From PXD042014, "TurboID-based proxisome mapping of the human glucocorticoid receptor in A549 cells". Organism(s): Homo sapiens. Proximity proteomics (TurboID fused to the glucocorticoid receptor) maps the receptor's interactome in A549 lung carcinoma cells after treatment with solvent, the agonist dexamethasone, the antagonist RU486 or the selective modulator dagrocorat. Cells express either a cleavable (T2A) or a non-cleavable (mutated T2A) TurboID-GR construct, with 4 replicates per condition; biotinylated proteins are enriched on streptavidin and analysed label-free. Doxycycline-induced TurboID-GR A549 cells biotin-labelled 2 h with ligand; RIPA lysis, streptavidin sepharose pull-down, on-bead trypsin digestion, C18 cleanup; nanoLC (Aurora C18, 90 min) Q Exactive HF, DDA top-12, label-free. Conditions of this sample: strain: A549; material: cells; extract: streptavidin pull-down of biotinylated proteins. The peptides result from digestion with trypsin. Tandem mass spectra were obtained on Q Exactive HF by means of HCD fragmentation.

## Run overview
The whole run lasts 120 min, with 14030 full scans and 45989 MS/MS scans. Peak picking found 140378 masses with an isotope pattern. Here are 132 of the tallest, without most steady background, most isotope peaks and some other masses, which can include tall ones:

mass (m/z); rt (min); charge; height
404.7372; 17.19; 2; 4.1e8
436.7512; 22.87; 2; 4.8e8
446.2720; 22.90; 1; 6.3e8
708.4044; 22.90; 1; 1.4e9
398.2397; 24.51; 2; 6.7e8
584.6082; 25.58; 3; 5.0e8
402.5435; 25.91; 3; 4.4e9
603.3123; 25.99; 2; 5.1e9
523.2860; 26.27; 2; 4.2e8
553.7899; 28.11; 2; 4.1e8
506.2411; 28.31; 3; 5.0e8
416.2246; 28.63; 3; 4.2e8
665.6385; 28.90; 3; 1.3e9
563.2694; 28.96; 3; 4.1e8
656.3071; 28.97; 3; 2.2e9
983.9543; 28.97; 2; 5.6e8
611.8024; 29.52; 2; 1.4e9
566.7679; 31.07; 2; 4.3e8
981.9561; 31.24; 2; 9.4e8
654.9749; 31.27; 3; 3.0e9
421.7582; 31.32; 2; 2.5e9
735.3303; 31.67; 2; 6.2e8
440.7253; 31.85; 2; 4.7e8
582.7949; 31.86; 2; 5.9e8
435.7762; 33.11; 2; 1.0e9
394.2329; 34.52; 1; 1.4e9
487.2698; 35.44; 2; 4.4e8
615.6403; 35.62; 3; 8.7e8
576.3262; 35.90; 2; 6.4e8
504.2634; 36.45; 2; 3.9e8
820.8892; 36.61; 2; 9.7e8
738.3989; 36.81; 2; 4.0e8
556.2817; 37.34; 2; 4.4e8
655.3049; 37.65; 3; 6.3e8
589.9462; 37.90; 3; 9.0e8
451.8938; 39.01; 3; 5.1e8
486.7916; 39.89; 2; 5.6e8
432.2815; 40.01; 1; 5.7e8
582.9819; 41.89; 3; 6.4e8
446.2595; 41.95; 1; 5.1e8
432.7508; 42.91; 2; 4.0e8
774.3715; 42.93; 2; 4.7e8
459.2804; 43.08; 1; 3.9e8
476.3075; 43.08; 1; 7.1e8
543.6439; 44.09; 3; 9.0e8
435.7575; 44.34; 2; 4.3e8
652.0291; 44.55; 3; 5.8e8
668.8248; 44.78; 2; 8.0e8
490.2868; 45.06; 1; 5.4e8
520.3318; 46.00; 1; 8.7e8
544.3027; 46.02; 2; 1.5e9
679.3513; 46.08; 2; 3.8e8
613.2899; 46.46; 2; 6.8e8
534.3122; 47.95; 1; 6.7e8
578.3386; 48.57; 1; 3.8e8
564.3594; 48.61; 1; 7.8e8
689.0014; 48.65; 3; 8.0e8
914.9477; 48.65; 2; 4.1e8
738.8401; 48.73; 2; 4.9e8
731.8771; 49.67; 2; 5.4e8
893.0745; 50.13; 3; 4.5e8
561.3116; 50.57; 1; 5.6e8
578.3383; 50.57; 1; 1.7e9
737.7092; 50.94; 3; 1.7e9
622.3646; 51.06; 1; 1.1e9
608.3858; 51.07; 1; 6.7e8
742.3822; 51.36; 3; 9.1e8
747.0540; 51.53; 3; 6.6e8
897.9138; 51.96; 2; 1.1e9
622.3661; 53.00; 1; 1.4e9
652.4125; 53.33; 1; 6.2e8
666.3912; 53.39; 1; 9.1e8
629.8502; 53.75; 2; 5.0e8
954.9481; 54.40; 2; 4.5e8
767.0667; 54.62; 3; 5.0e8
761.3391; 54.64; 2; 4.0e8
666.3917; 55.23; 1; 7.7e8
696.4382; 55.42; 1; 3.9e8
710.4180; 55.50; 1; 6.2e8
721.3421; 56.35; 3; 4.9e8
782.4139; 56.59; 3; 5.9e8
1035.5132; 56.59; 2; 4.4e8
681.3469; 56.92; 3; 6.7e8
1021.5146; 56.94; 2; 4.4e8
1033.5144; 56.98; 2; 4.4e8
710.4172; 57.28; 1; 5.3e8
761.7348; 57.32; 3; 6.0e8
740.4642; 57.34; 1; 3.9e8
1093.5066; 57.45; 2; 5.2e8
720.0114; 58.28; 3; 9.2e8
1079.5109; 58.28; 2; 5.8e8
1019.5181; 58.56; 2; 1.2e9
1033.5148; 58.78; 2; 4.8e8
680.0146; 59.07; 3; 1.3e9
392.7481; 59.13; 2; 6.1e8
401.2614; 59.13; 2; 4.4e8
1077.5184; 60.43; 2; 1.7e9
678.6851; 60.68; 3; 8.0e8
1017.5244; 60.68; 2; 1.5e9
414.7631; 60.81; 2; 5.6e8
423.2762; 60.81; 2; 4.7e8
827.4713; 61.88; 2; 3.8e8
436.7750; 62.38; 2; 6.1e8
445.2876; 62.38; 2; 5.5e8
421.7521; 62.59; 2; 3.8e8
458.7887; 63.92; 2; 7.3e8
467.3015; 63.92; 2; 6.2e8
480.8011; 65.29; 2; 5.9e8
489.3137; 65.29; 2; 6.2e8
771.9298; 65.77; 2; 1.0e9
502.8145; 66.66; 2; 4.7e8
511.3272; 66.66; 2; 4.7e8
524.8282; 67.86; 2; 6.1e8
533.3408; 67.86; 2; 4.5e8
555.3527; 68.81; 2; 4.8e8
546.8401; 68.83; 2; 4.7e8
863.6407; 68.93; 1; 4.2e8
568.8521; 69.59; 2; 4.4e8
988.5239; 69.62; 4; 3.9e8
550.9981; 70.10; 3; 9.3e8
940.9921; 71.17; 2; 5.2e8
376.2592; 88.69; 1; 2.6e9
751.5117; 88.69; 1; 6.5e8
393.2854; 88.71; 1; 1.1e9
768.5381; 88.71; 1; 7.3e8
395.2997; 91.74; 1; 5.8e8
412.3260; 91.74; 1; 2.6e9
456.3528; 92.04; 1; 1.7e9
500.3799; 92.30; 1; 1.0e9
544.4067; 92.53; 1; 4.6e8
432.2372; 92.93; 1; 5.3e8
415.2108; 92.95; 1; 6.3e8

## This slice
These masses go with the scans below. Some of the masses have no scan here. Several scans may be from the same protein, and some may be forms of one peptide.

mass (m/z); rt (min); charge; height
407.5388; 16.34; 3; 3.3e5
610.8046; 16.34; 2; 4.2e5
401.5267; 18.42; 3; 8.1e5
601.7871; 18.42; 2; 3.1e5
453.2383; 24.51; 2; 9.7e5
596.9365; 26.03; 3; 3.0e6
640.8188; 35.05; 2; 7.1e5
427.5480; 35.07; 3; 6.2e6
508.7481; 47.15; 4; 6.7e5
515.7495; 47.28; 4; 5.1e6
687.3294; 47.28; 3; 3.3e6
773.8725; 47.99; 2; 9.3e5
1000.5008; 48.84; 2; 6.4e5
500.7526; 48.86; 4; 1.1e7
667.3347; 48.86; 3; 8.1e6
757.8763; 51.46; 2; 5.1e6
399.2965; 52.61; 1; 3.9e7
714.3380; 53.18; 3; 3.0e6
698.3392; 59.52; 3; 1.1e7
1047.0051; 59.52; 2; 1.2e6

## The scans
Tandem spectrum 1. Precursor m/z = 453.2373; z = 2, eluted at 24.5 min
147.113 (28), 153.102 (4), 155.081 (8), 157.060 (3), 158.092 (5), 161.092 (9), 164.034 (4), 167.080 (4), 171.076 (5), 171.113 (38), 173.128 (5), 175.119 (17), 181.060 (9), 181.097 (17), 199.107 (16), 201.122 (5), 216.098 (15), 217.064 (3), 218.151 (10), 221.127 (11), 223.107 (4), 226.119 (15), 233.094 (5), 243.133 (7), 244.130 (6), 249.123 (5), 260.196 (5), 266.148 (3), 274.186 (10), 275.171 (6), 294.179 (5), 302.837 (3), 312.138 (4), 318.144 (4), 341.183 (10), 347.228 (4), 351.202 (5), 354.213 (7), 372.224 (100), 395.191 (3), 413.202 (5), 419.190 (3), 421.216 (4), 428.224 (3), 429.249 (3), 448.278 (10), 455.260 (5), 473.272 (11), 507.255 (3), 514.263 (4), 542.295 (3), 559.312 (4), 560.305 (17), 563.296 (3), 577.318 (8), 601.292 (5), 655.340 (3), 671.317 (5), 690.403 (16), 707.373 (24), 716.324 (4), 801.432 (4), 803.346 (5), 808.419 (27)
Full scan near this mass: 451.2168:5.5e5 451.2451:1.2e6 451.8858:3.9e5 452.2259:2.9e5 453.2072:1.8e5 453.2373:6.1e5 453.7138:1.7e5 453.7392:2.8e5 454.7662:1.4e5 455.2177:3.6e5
Call: PTFSTPGAK
Confidence: probable
Other contenders: n/a
What each peak is:
147.113 28 y1
153.102 4 none
155.081 8 internal PG
157.060 3 none
158.092 5 none
161.092 9 none
164.034 4 none
167.080 4 none
171.076 5 none
171.113 38 a2
173.128 5 none
175.119 17 none
181.060 9 none
181.097 17 b2-H2O
199.107 16 b2
201.122 5 y2-NH3
216.098 15 none
217.064 3 none
218.151 10 y2
221.127 11 internal TF-CO
223.107 4 none
226.119 15 internal PGA
233.094 5 none
243.133 7 none
244.130 6 none
249.123 5 internal TF
260.196 5 none
266.148 3 none
274.186 10 none
275.171 6 y3
294.179 5 none
302.837 3 none
312.138 4 none
318.144 4 none
341.183 10 none
347.228 4 none
351.202 5 none
354.213 7 y4-H2O
372.224 100 y4
395.191 3 none
413.202 5 none
419.190 3 none
421.216 4 none
428.224 3 none
429.249 3 none
448.278 10 none
455.260 5 y5-H2O
473.272 11 y5
507.255 3 none
514.263 4 none
542.295 3 y6-H2O
559.312 4 none
560.305 17 y6
563.296 3 none
577.318 8 none
601.292 5 none
655.340 3 none
671.317 5 none
690.403 16 none
707.373 24 y7
716.324 4 none
801.432 4 none
803.346 5 none
808.419 27 y8

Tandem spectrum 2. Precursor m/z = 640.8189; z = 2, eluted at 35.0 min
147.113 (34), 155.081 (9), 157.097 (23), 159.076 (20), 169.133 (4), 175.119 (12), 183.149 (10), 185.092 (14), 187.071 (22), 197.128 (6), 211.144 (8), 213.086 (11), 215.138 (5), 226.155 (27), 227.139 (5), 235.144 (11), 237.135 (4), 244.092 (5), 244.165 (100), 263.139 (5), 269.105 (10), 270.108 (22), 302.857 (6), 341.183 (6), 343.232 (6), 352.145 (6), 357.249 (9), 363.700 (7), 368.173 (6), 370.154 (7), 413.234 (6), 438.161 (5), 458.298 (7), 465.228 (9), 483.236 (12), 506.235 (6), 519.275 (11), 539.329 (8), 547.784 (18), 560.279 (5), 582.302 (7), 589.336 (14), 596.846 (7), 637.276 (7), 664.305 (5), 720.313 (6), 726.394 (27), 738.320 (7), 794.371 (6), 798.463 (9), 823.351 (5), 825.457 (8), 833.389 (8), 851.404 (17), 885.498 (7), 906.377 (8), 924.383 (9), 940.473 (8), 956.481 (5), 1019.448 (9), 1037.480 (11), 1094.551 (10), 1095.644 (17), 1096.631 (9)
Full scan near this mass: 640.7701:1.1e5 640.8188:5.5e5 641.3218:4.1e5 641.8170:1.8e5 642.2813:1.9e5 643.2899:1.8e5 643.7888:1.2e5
Call: GEGPDVHMTLPK
Confidence: confident
Other contenders: n/a
What each peak is:
147.113 34 y1
155.081 9 internal GP
157.097 23 none
159.076 20 a2
169.133 4 none
175.119 12 none
183.149 10 internal LP-CO
185.092 14 internal PD-CO
187.071 22 b2
197.128 6 internal TL-H2O
211.144 8 internal LP
213.086 11 internal PD
215.138 5 internal TL
226.155 27 y2-H2O
227.139 5 y2-NH3
235.144 11 none
237.135 4 internal VH
244.092 5 b3
244.165 100 y2
263.139 5 none
269.105 10 internal HM
270.108 22 internal GPD
302.857 6 none
341.183 6 none
343.232 6 none
352.145 6 internal HMT-H2O
357.249 9 y3
363.700 7 y6²⁺
368.173 6 internal VHM
370.154 7 internal HMT
413.234 6 y7²⁺
438.161 5 b5-H2O
458.298 7 y4
465.228 9 none
483.236 12 internal HMTL
506.235 6 none
519.275 11 y9²⁺
539.329 8 none
547.784 18 y10²⁺
560.279 5 none
582.302 7 none
589.336 14 y5
596.846 7 none
637.276 7 none
664.305 5 none
720.313 6 none
726.394 27 y6
738.320 7 none
794.371 6 none
798.463 9 none
823.351 5 none
825.457 8 y7
833.389 8 none
851.404 17 none
885.498 7 none
906.377 8 b9-H2O
924.383 9 b9
940.473 8 none
956.481 5 none
1019.448 9 b10-H2O
1037.480 11 b10
1094.551 10 y10
1095.644 17 none
1096.631 9 none

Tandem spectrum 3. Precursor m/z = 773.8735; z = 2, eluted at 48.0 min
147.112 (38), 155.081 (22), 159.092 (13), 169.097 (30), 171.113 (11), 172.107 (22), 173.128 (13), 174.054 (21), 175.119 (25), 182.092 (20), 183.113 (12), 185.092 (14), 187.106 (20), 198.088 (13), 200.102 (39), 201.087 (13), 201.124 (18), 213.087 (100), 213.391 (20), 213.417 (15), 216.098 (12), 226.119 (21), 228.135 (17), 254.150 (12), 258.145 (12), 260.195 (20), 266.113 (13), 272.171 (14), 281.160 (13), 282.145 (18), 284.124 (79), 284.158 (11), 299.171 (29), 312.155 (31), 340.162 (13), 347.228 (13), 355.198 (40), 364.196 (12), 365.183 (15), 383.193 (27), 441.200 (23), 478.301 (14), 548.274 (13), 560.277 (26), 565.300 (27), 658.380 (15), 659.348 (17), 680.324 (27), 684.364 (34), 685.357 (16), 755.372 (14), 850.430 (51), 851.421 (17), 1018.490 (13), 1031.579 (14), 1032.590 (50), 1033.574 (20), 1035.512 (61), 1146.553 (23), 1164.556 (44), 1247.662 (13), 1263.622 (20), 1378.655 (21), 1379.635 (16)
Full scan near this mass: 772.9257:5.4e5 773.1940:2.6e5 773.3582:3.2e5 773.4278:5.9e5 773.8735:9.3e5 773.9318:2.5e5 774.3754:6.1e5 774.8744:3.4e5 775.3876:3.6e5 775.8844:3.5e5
Call: APDVEGQGLDW[Dioxidation]SLK
Confidence: probable
Other contenders: n/a
What each peak is:
147.112 38 y1
155.081 22 none
159.092 13 imm. W
169.097 30 b2
171.113 11 none
172.107 22 none
173.128 13 none
174.054 21 none
175.119 25 none
182.092 20 none
183.113 12 none
185.092 14 none
187.106 20 none
198.088 13 none
200.102 39 none
201.087 13 none
201.124 18 none
213.087 100 none
213.391 20 none
213.417 15 none
216.098 12 none
226.119 21 none
228.135 17 none
254.150 12 none
258.145 12 none
260.195 20 y2
266.113 13 b3-H2O
272.171 14 none
281.160 13 none
282.145 18 none
284.124 79 b3
284.158 11 none
299.171 29 internal QGL
312.155 31 internal PDV
340.162 13 none
347.228 13 y3
355.198 40 a4
364.196 12 none
365.183 15 b4-H2O
383.193 27 b4
441.200 23 internal PDVE
478.301 14 none
548.274 13 y4-NH3
560.277 26 none
565.300 27 y4
658.380 15 none
659.348 17 none
680.324 27 y5
684.364 34 none
685.357 16 none
755.372 14 none
850.430 51 y7
851.421 17 none
1018.490 13 y9-NH3
1031.579 14 none
1032.590 50 none
1033.574 20 none
1035.512 61 y9
1146.553 23 y10-H2O
1164.556 44 y10
1247.662 13 none
1263.622 20 y11
1378.655 21 y12
1379.635 16 none

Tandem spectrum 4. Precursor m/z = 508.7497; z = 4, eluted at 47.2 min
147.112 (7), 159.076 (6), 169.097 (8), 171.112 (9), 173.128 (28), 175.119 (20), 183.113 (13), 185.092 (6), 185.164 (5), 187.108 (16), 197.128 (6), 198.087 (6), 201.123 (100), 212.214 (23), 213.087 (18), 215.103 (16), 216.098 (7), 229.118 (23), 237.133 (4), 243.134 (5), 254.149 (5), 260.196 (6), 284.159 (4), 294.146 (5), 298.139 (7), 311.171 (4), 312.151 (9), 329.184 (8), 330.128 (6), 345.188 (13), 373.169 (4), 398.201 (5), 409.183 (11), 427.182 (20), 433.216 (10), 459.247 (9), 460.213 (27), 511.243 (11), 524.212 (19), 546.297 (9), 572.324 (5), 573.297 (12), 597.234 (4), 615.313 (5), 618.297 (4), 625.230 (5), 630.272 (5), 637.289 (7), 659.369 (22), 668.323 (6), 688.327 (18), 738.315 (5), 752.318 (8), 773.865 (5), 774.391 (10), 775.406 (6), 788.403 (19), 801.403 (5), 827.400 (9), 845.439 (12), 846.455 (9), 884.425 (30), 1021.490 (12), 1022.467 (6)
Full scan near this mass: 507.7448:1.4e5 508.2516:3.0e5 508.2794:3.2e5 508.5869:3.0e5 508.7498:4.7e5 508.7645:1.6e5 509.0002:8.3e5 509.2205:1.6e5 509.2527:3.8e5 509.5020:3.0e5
Call: VDISAPDVDVHGPDW[Dioxidation]HLK
Confidence: probable
Other contenders: n/a
What each peak is:
147.112 7 y1
159.076 6 none
169.097 8 none
171.112 9 none
173.128 28 none
175.119 20 none
183.113 13 none
185.092 6 none
185.164 5 none
187.108 16 a2
197.128 6 none
198.087 6 none
201.123 100 none
212.214 23 none
213.087 18 none
215.103 16 b2
216.098 7 none
229.118 23 none
237.133 4 none
243.134 5 none
254.149 5 none
260.196 6 y2
284.159 4 none
294.146 5 none
298.139 7 none
311.171 4 none
312.151 9 none
329.184 8 none
330.128 6 none
345.188 13 none
373.169 4 none
398.201 5 none
409.183 11 none
427.182 20 none
433.216 10 none
459.247 9 none
460.213 27 none
511.243 11 y8²⁺
524.212 19 none
546.297 9 none
572.324 5 none
573.297 12 none
597.234 4 none
615.313 5 y4
618.297 4 y10²⁺
625.230 5 none
630.272 5 none
637.289 7 none
659.369 22 none
668.323 6 none
688.327 18 none
738.315 5 none
752.318 8 none
773.865 5 y13²⁺
774.391 10 none
775.406 6 none
788.403 19 none
801.403 5 none
827.400 9 y6
845.439 12 none
846.455 9 none
884.425 30 y7
1021.490 12 y8
1022.467 6 none

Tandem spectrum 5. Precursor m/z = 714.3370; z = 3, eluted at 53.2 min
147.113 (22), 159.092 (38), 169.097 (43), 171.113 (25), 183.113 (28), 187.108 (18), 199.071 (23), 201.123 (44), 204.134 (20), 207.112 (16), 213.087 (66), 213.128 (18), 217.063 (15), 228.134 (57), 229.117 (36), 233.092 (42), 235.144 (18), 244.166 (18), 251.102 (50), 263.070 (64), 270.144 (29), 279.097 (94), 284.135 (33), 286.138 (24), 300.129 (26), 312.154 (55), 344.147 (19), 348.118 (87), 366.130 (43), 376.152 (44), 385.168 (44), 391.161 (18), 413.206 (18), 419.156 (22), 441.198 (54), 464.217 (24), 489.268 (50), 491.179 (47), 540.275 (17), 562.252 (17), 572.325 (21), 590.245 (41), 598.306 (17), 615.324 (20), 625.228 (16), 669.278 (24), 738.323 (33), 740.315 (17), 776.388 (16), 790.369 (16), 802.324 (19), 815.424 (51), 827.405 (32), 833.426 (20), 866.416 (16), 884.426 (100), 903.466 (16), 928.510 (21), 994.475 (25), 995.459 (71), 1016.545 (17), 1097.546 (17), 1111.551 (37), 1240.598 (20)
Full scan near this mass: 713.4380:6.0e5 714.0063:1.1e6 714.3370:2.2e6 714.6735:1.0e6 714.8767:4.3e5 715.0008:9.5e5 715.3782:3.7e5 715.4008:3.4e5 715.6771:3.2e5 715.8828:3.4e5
Call: M[Oxidation]DIDVPDVEVQGPDW[Dioxidation]HLK
Confidence: probable
Other contenders: n/a
What each peak is:
147.113 22 y1
159.092 38 imm. W
169.097 43 none
171.113 25 none
183.113 28 none
187.108 18 none
199.071 23 b2-CH4SO
201.123 44 none
204.134 20 none
207.112 16 none
213.087 66 none
213.128 18 none
217.063 15 none
228.134 57 none
229.117 36 none
233.092 42 none
235.144 18 none
244.166 18 none
251.102 50 none
263.070 64 b2
270.144 29 none
279.097 94 none
284.135 33 none
286.138 24 none
300.129 26 none
312.154 55 b3-CH4SO
344.147 19 internal DID
348.118 87 none
366.130 43 none
376.152 44 b3
385.168 44 none
391.161 18 none
413.206 18 none
419.156 22 none
441.198 54 internal PDVE
464.217 24 none
489.268 50 none
491.179 47 b4
540.275 17 none
562.252 17 a5
572.325 21 none
590.245 41 b5
598.306 17 none
615.324 20 y4
625.228 16 none
669.278 24 none
738.323 33 none
740.315 17 none
776.388 16 none
790.369 16 none
802.324 19 b7
815.424 51 none
827.405 32 y6
833.426 20 none
866.416 16 y7-H2O
884.426 100 y7
903.466 16 none
928.510 21 none
994.475 25 y8-H2O
995.459 71 y8-NH3
1016.545 17 none
1097.546 17 none
1111.551 37 y9
1240.598 20 y10

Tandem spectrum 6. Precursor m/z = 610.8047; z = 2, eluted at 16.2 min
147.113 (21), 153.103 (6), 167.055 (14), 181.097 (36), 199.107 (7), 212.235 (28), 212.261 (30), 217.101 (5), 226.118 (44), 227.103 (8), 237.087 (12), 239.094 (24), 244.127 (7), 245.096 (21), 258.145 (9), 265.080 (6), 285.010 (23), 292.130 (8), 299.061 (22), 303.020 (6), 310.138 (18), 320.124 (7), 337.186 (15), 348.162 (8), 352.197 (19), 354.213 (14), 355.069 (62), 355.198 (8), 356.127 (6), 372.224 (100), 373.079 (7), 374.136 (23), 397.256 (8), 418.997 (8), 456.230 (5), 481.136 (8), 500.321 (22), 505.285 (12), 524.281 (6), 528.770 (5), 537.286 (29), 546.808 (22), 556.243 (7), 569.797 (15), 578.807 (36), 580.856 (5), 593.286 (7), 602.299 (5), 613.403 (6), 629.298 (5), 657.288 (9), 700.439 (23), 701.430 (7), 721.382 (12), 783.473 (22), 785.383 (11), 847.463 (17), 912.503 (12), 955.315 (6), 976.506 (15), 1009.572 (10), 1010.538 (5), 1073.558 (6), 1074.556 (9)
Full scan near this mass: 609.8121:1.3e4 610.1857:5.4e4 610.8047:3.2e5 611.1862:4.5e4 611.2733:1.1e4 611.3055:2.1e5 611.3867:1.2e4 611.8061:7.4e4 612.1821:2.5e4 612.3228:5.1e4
Call: M[Oxidation]PEM[Oxidation]SIKPQK
Confidence: confident
Other contenders: n/a
What each peak is:
147.113 21 y1
153.103 6 none
167.055 14 none
181.097 36 b2-CH4SO
199.107 7 none
212.235 28 none
212.261 30 none
217.101 5 a2
226.118 44 none
227.103 8 none
237.087 12 none
239.094 24 none
244.127 7 none
245.096 21 b2
258.145 9 y2-NH3
265.080 6 none
285.010 23 none
292.130 8 none
299.061 22 none
303.020 6 none
310.138 18 b3-CH4SO
320.124 7 none
337.186 15 none
348.162 8 none
352.197 19 none
354.213 14 y3-H2O
355.069 62 none
355.198 8 y3-NH3
356.127 6 b3-H2O
372.224 100 y3
373.079 7 none
374.136 23 b3
397.256 8 none
418.997 8 none
456.230 5 none
481.136 8 none
500.321 22 y4
505.285 12 y9-CH4SO²⁺
524.281 6 none
528.770 5 y9-NH3²⁺
537.286 29 y9²⁺
546.808 22 none
556.243 7 none
569.797 15 none
578.807 36 parent-CH4SO²⁺
580.856 5 none
593.286 7 none
602.299 5 parent-NH3²⁺
613.403 6 y5
629.298 5 none
657.288 9 b6-CH4SO
700.439 23 y6
701.430 7 none
721.382 12 none
783.473 22 y7-CH4SO
785.383 11 b7-CH4SO
847.463 17 y7
912.503 12 none
955.315 6 none
976.506 15 y8
1009.572 10 y9-CH4SO
1010.538 5 none
1073.558 6 y9
1074.556 9 none

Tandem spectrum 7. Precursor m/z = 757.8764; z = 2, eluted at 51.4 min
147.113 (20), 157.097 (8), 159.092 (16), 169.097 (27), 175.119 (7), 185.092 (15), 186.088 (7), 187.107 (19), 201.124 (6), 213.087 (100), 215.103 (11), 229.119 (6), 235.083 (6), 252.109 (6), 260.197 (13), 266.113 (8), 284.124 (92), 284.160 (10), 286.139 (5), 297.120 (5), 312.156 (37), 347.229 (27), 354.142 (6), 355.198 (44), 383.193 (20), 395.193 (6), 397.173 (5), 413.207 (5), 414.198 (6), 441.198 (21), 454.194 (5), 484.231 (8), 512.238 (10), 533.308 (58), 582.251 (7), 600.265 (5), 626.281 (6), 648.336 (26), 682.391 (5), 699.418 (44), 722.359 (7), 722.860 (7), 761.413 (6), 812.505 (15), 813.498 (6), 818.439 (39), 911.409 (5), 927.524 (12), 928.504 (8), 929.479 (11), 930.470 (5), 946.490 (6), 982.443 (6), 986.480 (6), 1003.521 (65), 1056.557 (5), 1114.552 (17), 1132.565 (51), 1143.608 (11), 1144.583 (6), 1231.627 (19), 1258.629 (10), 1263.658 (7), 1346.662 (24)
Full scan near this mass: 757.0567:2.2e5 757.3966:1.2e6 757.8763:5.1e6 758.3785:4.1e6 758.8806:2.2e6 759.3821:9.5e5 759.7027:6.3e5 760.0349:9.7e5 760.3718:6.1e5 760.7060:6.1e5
Compared with scan 3, this peptide measures about 31.99 Da lighter. Recurring here: that scan's b2, b3, b4, y1, y2 and y3. Moved by the same mass: scan 3's y4 to 533.308, y5 to 648.336, y7 to 818.439, y9 to 1003.521, y10 to 1132.565.
Call: APDVEGQGLDWSLK
Confidence: confident
Other contenders: n/a
What each peak is:
147.113 20 y1
157.097 8 none
159.092 16 imm. W
169.097 27 b2
175.119 7 none
185.092 15 internal PD-CO
186.088 7 internal GQ
187.107 19 internal DV-CO
201.124 6 internal SL
213.087 100 internal PD
215.103 11 internal DV
229.119 6 internal VE
235.083 6 none
252.109 6 none
260.197 13 y2
266.113 8 b3-H2O
284.124 92 b3
284.160 10 none
286.139 5 internal VEG
297.120 5 none
312.156 37 internal PDV
347.229 27 y3
354.142 6 none
355.198 44 a4
383.193 20 b4
395.193 6 none
397.173 5 none
413.207 5 none
414.198 6 internal VEGQ
441.198 21 internal PDVE
454.194 5 none
484.231 8 none
512.238 10 b5
533.308 58 y4
582.251 7 none
600.265 5 none
626.281 6 internal PDVEGQ
648.336 26 y5
682.391 5 none
699.418 44 none
722.359 7 y13²⁺
722.860 7 y13²⁺ M+1
761.413 6 y6
812.505 15 none
813.498 6 none
818.439 39 y7
911.409 5 none
927.524 12 none
928.504 8 none
929.479 11 y8-NH3
930.470 5 none
946.490 6 none
982.443 6 b10
986.480 6 none
1003.521 65 y9
1056.557 5 none
1114.552 17 y10-H2O
1132.565 51 y10
1143.608 11 none
1144.583 6 none
1231.627 19 y11
1258.629 10 none
1263.658 7 none
1346.662 24 y12

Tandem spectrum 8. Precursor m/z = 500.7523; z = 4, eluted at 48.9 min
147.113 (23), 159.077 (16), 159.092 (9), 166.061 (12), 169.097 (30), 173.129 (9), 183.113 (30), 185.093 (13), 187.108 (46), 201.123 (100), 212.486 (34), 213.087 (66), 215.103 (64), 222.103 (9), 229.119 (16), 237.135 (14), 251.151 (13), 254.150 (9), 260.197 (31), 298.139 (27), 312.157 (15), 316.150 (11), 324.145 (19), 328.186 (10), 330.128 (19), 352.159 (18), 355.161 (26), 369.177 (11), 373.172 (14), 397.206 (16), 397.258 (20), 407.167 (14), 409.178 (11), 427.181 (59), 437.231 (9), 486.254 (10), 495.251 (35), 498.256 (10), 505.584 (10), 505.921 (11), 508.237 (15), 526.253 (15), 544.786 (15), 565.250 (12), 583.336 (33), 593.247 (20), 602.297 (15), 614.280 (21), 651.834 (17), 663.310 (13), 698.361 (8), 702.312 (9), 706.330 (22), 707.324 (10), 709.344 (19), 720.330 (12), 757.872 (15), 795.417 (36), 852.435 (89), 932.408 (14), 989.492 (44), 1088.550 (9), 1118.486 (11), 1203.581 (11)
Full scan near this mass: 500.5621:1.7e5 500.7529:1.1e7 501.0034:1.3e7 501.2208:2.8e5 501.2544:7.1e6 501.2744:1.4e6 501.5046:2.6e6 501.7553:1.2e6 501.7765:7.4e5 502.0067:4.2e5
Against scan 4, the neutral mass is about 31.99 Da lighter. The peaks in common include that scan's b2, y1 and y2. Moved by the same mass, divided by the ion's charge: that scan's y4 to 583.336, y6 to 795.417, y7 to 852.435, y8 to 989.492, y8²⁺ to 495.251.
Call: VDISAPDVDVHGPDWHLK
Confidence: confident
Other contenders: n/a
What each peak is:
147.113 23 y1
159.077 16 internal SA
159.092 9 imm. W
166.061 12 none
169.097 30 internal AP
173.129 9 internal IS-CO
183.113 30 internal IS-H2O
185.093 13 internal PD-CO
187.108 46 a2
201.123 100 internal IS
212.486 34 none
213.087 66 internal PD
215.103 64 b2
222.103 9 none
229.119 16 internal DI
237.135 14 internal VH
251.151 13 internal HL
254.150 9 none
260.197 31 y2
298.139 27 internal DIS-H2O
312.157 15 internal PDV
316.150 11 internal DIS
324.145 19 internal WH
328.186 10 b3
330.128 19 internal DVD
352.159 18 internal DVH
355.161 26 none
369.177 11 none
373.172 14 none
397.206 16 b4-H2O
397.258 20 y3
407.167 14 internal HGPD
409.178 11 none
427.181 59 internal PDVD
437.231 9 internal WHL
486.254 10 b5
495.251 35 y8²⁺
498.256 10 none
505.584 10 y13³⁺
505.921 11 y13³⁺ M+1
508.237 15 none
526.253 15 internal PDVDV
544.786 15 y9²⁺
565.250 12 none
583.336 33 y4
593.247 20 none
602.297 15 y10²⁺
614.280 21 none
651.834 17 y11²⁺
663.310 13 internal PDVDVH
698.361 8 y5
702.312 9 none
706.330 22 none
707.324 10 none
709.344 19 none
720.330 12 none
757.872 15 y13²⁺
795.417 36 y6
852.435 89 y7
932.408 14 none
989.492 44 y8
1088.550 9 y9
1118.486 11 none
1203.581 11 y10

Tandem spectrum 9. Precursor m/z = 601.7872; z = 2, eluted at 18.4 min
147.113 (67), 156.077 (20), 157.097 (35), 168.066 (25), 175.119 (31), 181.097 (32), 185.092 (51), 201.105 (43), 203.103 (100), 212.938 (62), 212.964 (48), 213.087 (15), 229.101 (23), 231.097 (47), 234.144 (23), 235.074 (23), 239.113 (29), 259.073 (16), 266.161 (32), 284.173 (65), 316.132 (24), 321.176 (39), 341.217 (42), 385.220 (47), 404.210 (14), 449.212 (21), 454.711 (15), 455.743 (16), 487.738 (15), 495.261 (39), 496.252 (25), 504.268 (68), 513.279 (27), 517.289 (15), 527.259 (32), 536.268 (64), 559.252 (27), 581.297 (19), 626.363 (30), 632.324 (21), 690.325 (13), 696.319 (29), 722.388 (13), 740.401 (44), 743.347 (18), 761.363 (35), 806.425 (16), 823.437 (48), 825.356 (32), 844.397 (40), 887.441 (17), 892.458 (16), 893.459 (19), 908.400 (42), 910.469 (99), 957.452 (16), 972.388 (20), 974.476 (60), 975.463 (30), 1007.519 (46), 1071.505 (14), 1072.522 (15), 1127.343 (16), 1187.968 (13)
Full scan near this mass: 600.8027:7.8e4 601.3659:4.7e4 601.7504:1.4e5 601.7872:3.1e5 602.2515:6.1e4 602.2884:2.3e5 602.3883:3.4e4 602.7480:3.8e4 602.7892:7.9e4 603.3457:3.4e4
Call: MPSM[Oxidation]NIQTHK
Confidence: confident
Other contenders: n/a
What each peak is:
147.113 67 y1
156.077 20 none
157.097 35 none
168.066 25 none
175.119 31 none
181.097 32 none
185.092 51 none
201.105 43 a2
203.103 100 none
212.938 62 none
212.964 48 none
213.087 15 none
229.101 23 b2
231.097 47 none
234.144 23 none
235.074 23 none
239.113 29 none
259.073 16 none
266.161 32 y2-H2O
284.173 65 y2
316.132 24 b3
321.176 39 none
341.217 42 none
385.220 47 y3
404.210 14 none
449.212 21 none
454.711 15 none
455.743 16 y8-CH4SO²⁺
487.738 15 y8²⁺
495.261 39 y4-H2O
496.252 25 y4-NH3
504.268 68 y9-CH4SO²⁺
513.279 27 y4
517.289 15 none
527.259 32 y9-H2O²⁺
536.268 64 y9²⁺
559.252 27 internal PSM[Oxidation]NI
581.297 19 none
626.363 30 y5
632.324 21 none
690.325 13 none
696.319 29 none
722.388 13 y6-H2O
740.401 44 y6
743.347 18 none
761.363 35 none
806.425 16 none
823.437 48 y7-CH4SO
825.356 32 none
844.397 40 none
887.441 17 y7
892.458 16 none
893.459 19 none
908.400 42 none
910.469 99 y8-CH4SO
957.452 16 y8-NH3
972.388 20 none
974.476 60 y8
975.463 30 none
1007.519 46 none
1071.505 14 none
1072.522 15 none
1127.343 16 none
1187.968 13 none

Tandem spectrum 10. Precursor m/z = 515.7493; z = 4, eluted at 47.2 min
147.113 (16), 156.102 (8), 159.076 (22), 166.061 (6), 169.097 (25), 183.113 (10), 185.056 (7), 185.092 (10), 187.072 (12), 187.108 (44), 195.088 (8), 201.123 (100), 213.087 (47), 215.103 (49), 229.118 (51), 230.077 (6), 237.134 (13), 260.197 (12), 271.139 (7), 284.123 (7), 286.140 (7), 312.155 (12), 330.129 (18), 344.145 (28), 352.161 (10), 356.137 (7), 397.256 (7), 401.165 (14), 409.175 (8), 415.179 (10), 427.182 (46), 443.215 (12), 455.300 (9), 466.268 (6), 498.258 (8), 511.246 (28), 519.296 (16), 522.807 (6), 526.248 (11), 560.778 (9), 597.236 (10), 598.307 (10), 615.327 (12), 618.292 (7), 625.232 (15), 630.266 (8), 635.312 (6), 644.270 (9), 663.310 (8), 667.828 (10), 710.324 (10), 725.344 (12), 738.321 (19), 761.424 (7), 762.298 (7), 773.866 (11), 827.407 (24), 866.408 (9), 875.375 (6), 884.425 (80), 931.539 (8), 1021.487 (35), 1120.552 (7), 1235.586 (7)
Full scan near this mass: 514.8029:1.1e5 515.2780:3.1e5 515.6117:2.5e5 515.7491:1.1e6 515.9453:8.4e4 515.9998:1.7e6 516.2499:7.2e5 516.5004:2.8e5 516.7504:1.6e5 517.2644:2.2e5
Call: VDIDAPDVDVHGPDW[Dioxidation]HLK
Confidence: probable
Other contenders: n/a
What each peak is:
147.113 16 y1
156.102 8 none
159.076 22 none
166.061 6 none
169.097 25 none
183.113 10 none
185.056 7 none
185.092 10 none
187.072 12 none
187.108 44 a2
195.088 8 none
201.123 100 none
213.087 47 none
215.103 49 b2
229.118 51 none
230.077 6 none
237.134 13 none
260.197 12 y2
271.139 7 none
284.123 7 internal DAP
286.140 7 none
312.155 12 internal PDV
330.129 18 internal DVD
344.145 28 internal DID
352.161 10 internal DVH
356.137 7 none
397.256 7 y3
401.165 14 none
409.175 8 none
415.179 10 internal DIDA
427.182 46 internal PDVD
443.215 12 b4
455.300 9 none
466.268 6 none
498.258 8 none
511.246 28 y8²⁺
519.296 16 none
522.807 6 none
526.248 11 internal PDVDV
560.778 9 y9²⁺
597.236 10 none
598.307 10 y4-NH3
615.327 12 y4
618.292 7 y10²⁺
625.232 15 none
630.266 8 none
635.312 6 none
644.270 9 none
663.310 8 internal PDVDVH
667.828 10 y11²⁺
710.324 10 none
725.344 12 y12²⁺
738.321 19 none
761.424 7 none
762.298 7 none
773.866 11 y13²⁺
827.407 24 y6
866.408 9 y7-H2O
875.375 6 none
884.425 80 y7
931.539 8 none
1021.487 35 y8
1120.552 7 y9
1235.586 7 y10

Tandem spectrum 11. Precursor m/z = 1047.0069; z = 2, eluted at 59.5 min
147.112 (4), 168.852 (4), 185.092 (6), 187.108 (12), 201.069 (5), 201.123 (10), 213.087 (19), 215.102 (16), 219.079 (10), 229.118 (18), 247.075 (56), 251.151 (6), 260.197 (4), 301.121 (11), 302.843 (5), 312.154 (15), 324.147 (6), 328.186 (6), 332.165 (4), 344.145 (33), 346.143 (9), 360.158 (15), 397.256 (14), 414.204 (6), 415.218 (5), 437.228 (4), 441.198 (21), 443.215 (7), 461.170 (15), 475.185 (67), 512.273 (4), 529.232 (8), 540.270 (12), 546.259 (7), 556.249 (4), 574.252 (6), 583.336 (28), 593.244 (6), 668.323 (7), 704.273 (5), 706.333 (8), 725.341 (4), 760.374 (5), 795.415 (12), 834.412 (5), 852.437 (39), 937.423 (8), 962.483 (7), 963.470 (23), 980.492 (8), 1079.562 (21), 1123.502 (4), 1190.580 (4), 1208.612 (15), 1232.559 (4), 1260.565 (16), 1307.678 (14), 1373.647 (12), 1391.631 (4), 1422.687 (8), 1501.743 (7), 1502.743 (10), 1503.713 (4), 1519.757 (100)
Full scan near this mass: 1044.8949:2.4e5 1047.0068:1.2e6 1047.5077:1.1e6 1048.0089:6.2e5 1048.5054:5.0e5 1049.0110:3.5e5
Call: MDIDVPDVEVQGPDWHLK
Confidence: confident
Other contenders: n/a
What each peak is:
147.112 4 y1
168.852 4 none
185.092 6 internal PD-CO
187.108 12 internal DV-CO
201.069 5 none
201.123 10 internal DI-CO
213.087 19 internal PD
215.102 16 internal DV
219.079 10 a2
229.118 18 internal DI
247.075 56 b2
251.151 6 internal HL
260.197 4 y2
301.121 11 none
302.843 5 none
312.154 15 internal DVP
324.147 6 internal WH
328.186 6 internal IDV
332.165 4 a3
344.145 33 internal DID
346.143 9 none
360.158 15 b3
397.256 14 y3
414.204 6 none
415.218 5 none
437.228 4 internal WHL
441.198 21 internal PDVE
443.215 7 internal DIDV
461.170 15 none
475.185 67 b4
512.273 4 none
529.232 8 none
540.270 12 internal PDVEV
546.259 7 a5
556.249 4 b5-H2O
574.252 6 b5
583.336 28 y4
593.244 6 none
668.323 7 internal PDVEVQ
704.273 5 none
706.333 8 none
725.341 4 none
760.374 5 y13²⁺
795.415 12 y6
834.412 5 none
852.437 39 y7
937.423 8 none
962.483 7 y8-H2O
963.470 23 y8-NH3
980.492 8 y8
1079.562 21 y9
1123.502 4 none
1190.580 4 y10-H2O
1208.612 15 y10
1232.559 4 none
1260.565 16 none
1307.678 14 y11
1373.647 12 none
1391.631 4 none
1422.687 8 y12
1501.743 7 y13-H2O
1502.743 10 y13-NH3
1503.713 4 none
1519.757 100 y13

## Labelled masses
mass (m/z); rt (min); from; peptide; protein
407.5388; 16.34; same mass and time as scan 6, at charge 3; M[Oxidation]PEM[Oxidation]SIKPQK; AHNAK
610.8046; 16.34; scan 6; M[Oxidation]PEM[Oxidation]SIKPQK; AHNAK
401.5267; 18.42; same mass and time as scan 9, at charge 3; MPSM[Oxidation]NIQTHK; AHNAK
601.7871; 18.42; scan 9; MPSM[Oxidation]NIQTHK; AHNAK
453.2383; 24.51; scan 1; PTFSTPGAK; AHNAK
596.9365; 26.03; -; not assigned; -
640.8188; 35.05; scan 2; GEGPDVHMTLPK; AHNAK
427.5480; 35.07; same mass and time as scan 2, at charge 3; GEGPDVHMTLPK; AHNAK
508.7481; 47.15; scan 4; VDISAPDVDVHGPDW[Dioxidation]HLK; AHNAK
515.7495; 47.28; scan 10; VDIDAPDVDVHGPDW[Dioxidation]HLK; AHNAK
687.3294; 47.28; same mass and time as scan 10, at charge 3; VDIDAPDVDVHGPDW[Dioxidation]HLK; AHNAK
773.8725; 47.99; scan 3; APDVEGQGLDW[Dioxidation]SLK; AHNAK
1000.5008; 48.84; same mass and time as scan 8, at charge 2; VDISAPDVDVHGPDWHLK; AHNAK
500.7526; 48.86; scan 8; VDISAPDVDVHGPDWHLK; AHNAK
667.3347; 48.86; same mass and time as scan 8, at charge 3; VDISAPDVDVHGPDWHLK; AHNAK
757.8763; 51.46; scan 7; APDVEGQGLDWSLK; AHNAK
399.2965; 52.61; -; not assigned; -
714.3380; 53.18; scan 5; M[Oxidation]DIDVPDVEVQGPDW[Dioxidation]HLK; AHNAK
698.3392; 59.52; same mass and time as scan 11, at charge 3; MDIDVPDVEVQGPDWHLK; AHNAK
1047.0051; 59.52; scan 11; MDIDVPDVEVQGPDWHLK; AHNAK

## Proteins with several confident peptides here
- Scans 1, 2, 3, 4, 5, 6, 7, 8, 9, 10 and 11: 8 peptides of Neuroblast differentiation-associated protein AHNAK (AHNAK, Q09666). These scans cover residues 634-654, 731-748, 859-876, 1112-1125, 1364-1381, 1441-1450 and 1569-1578 of its 5890 residues.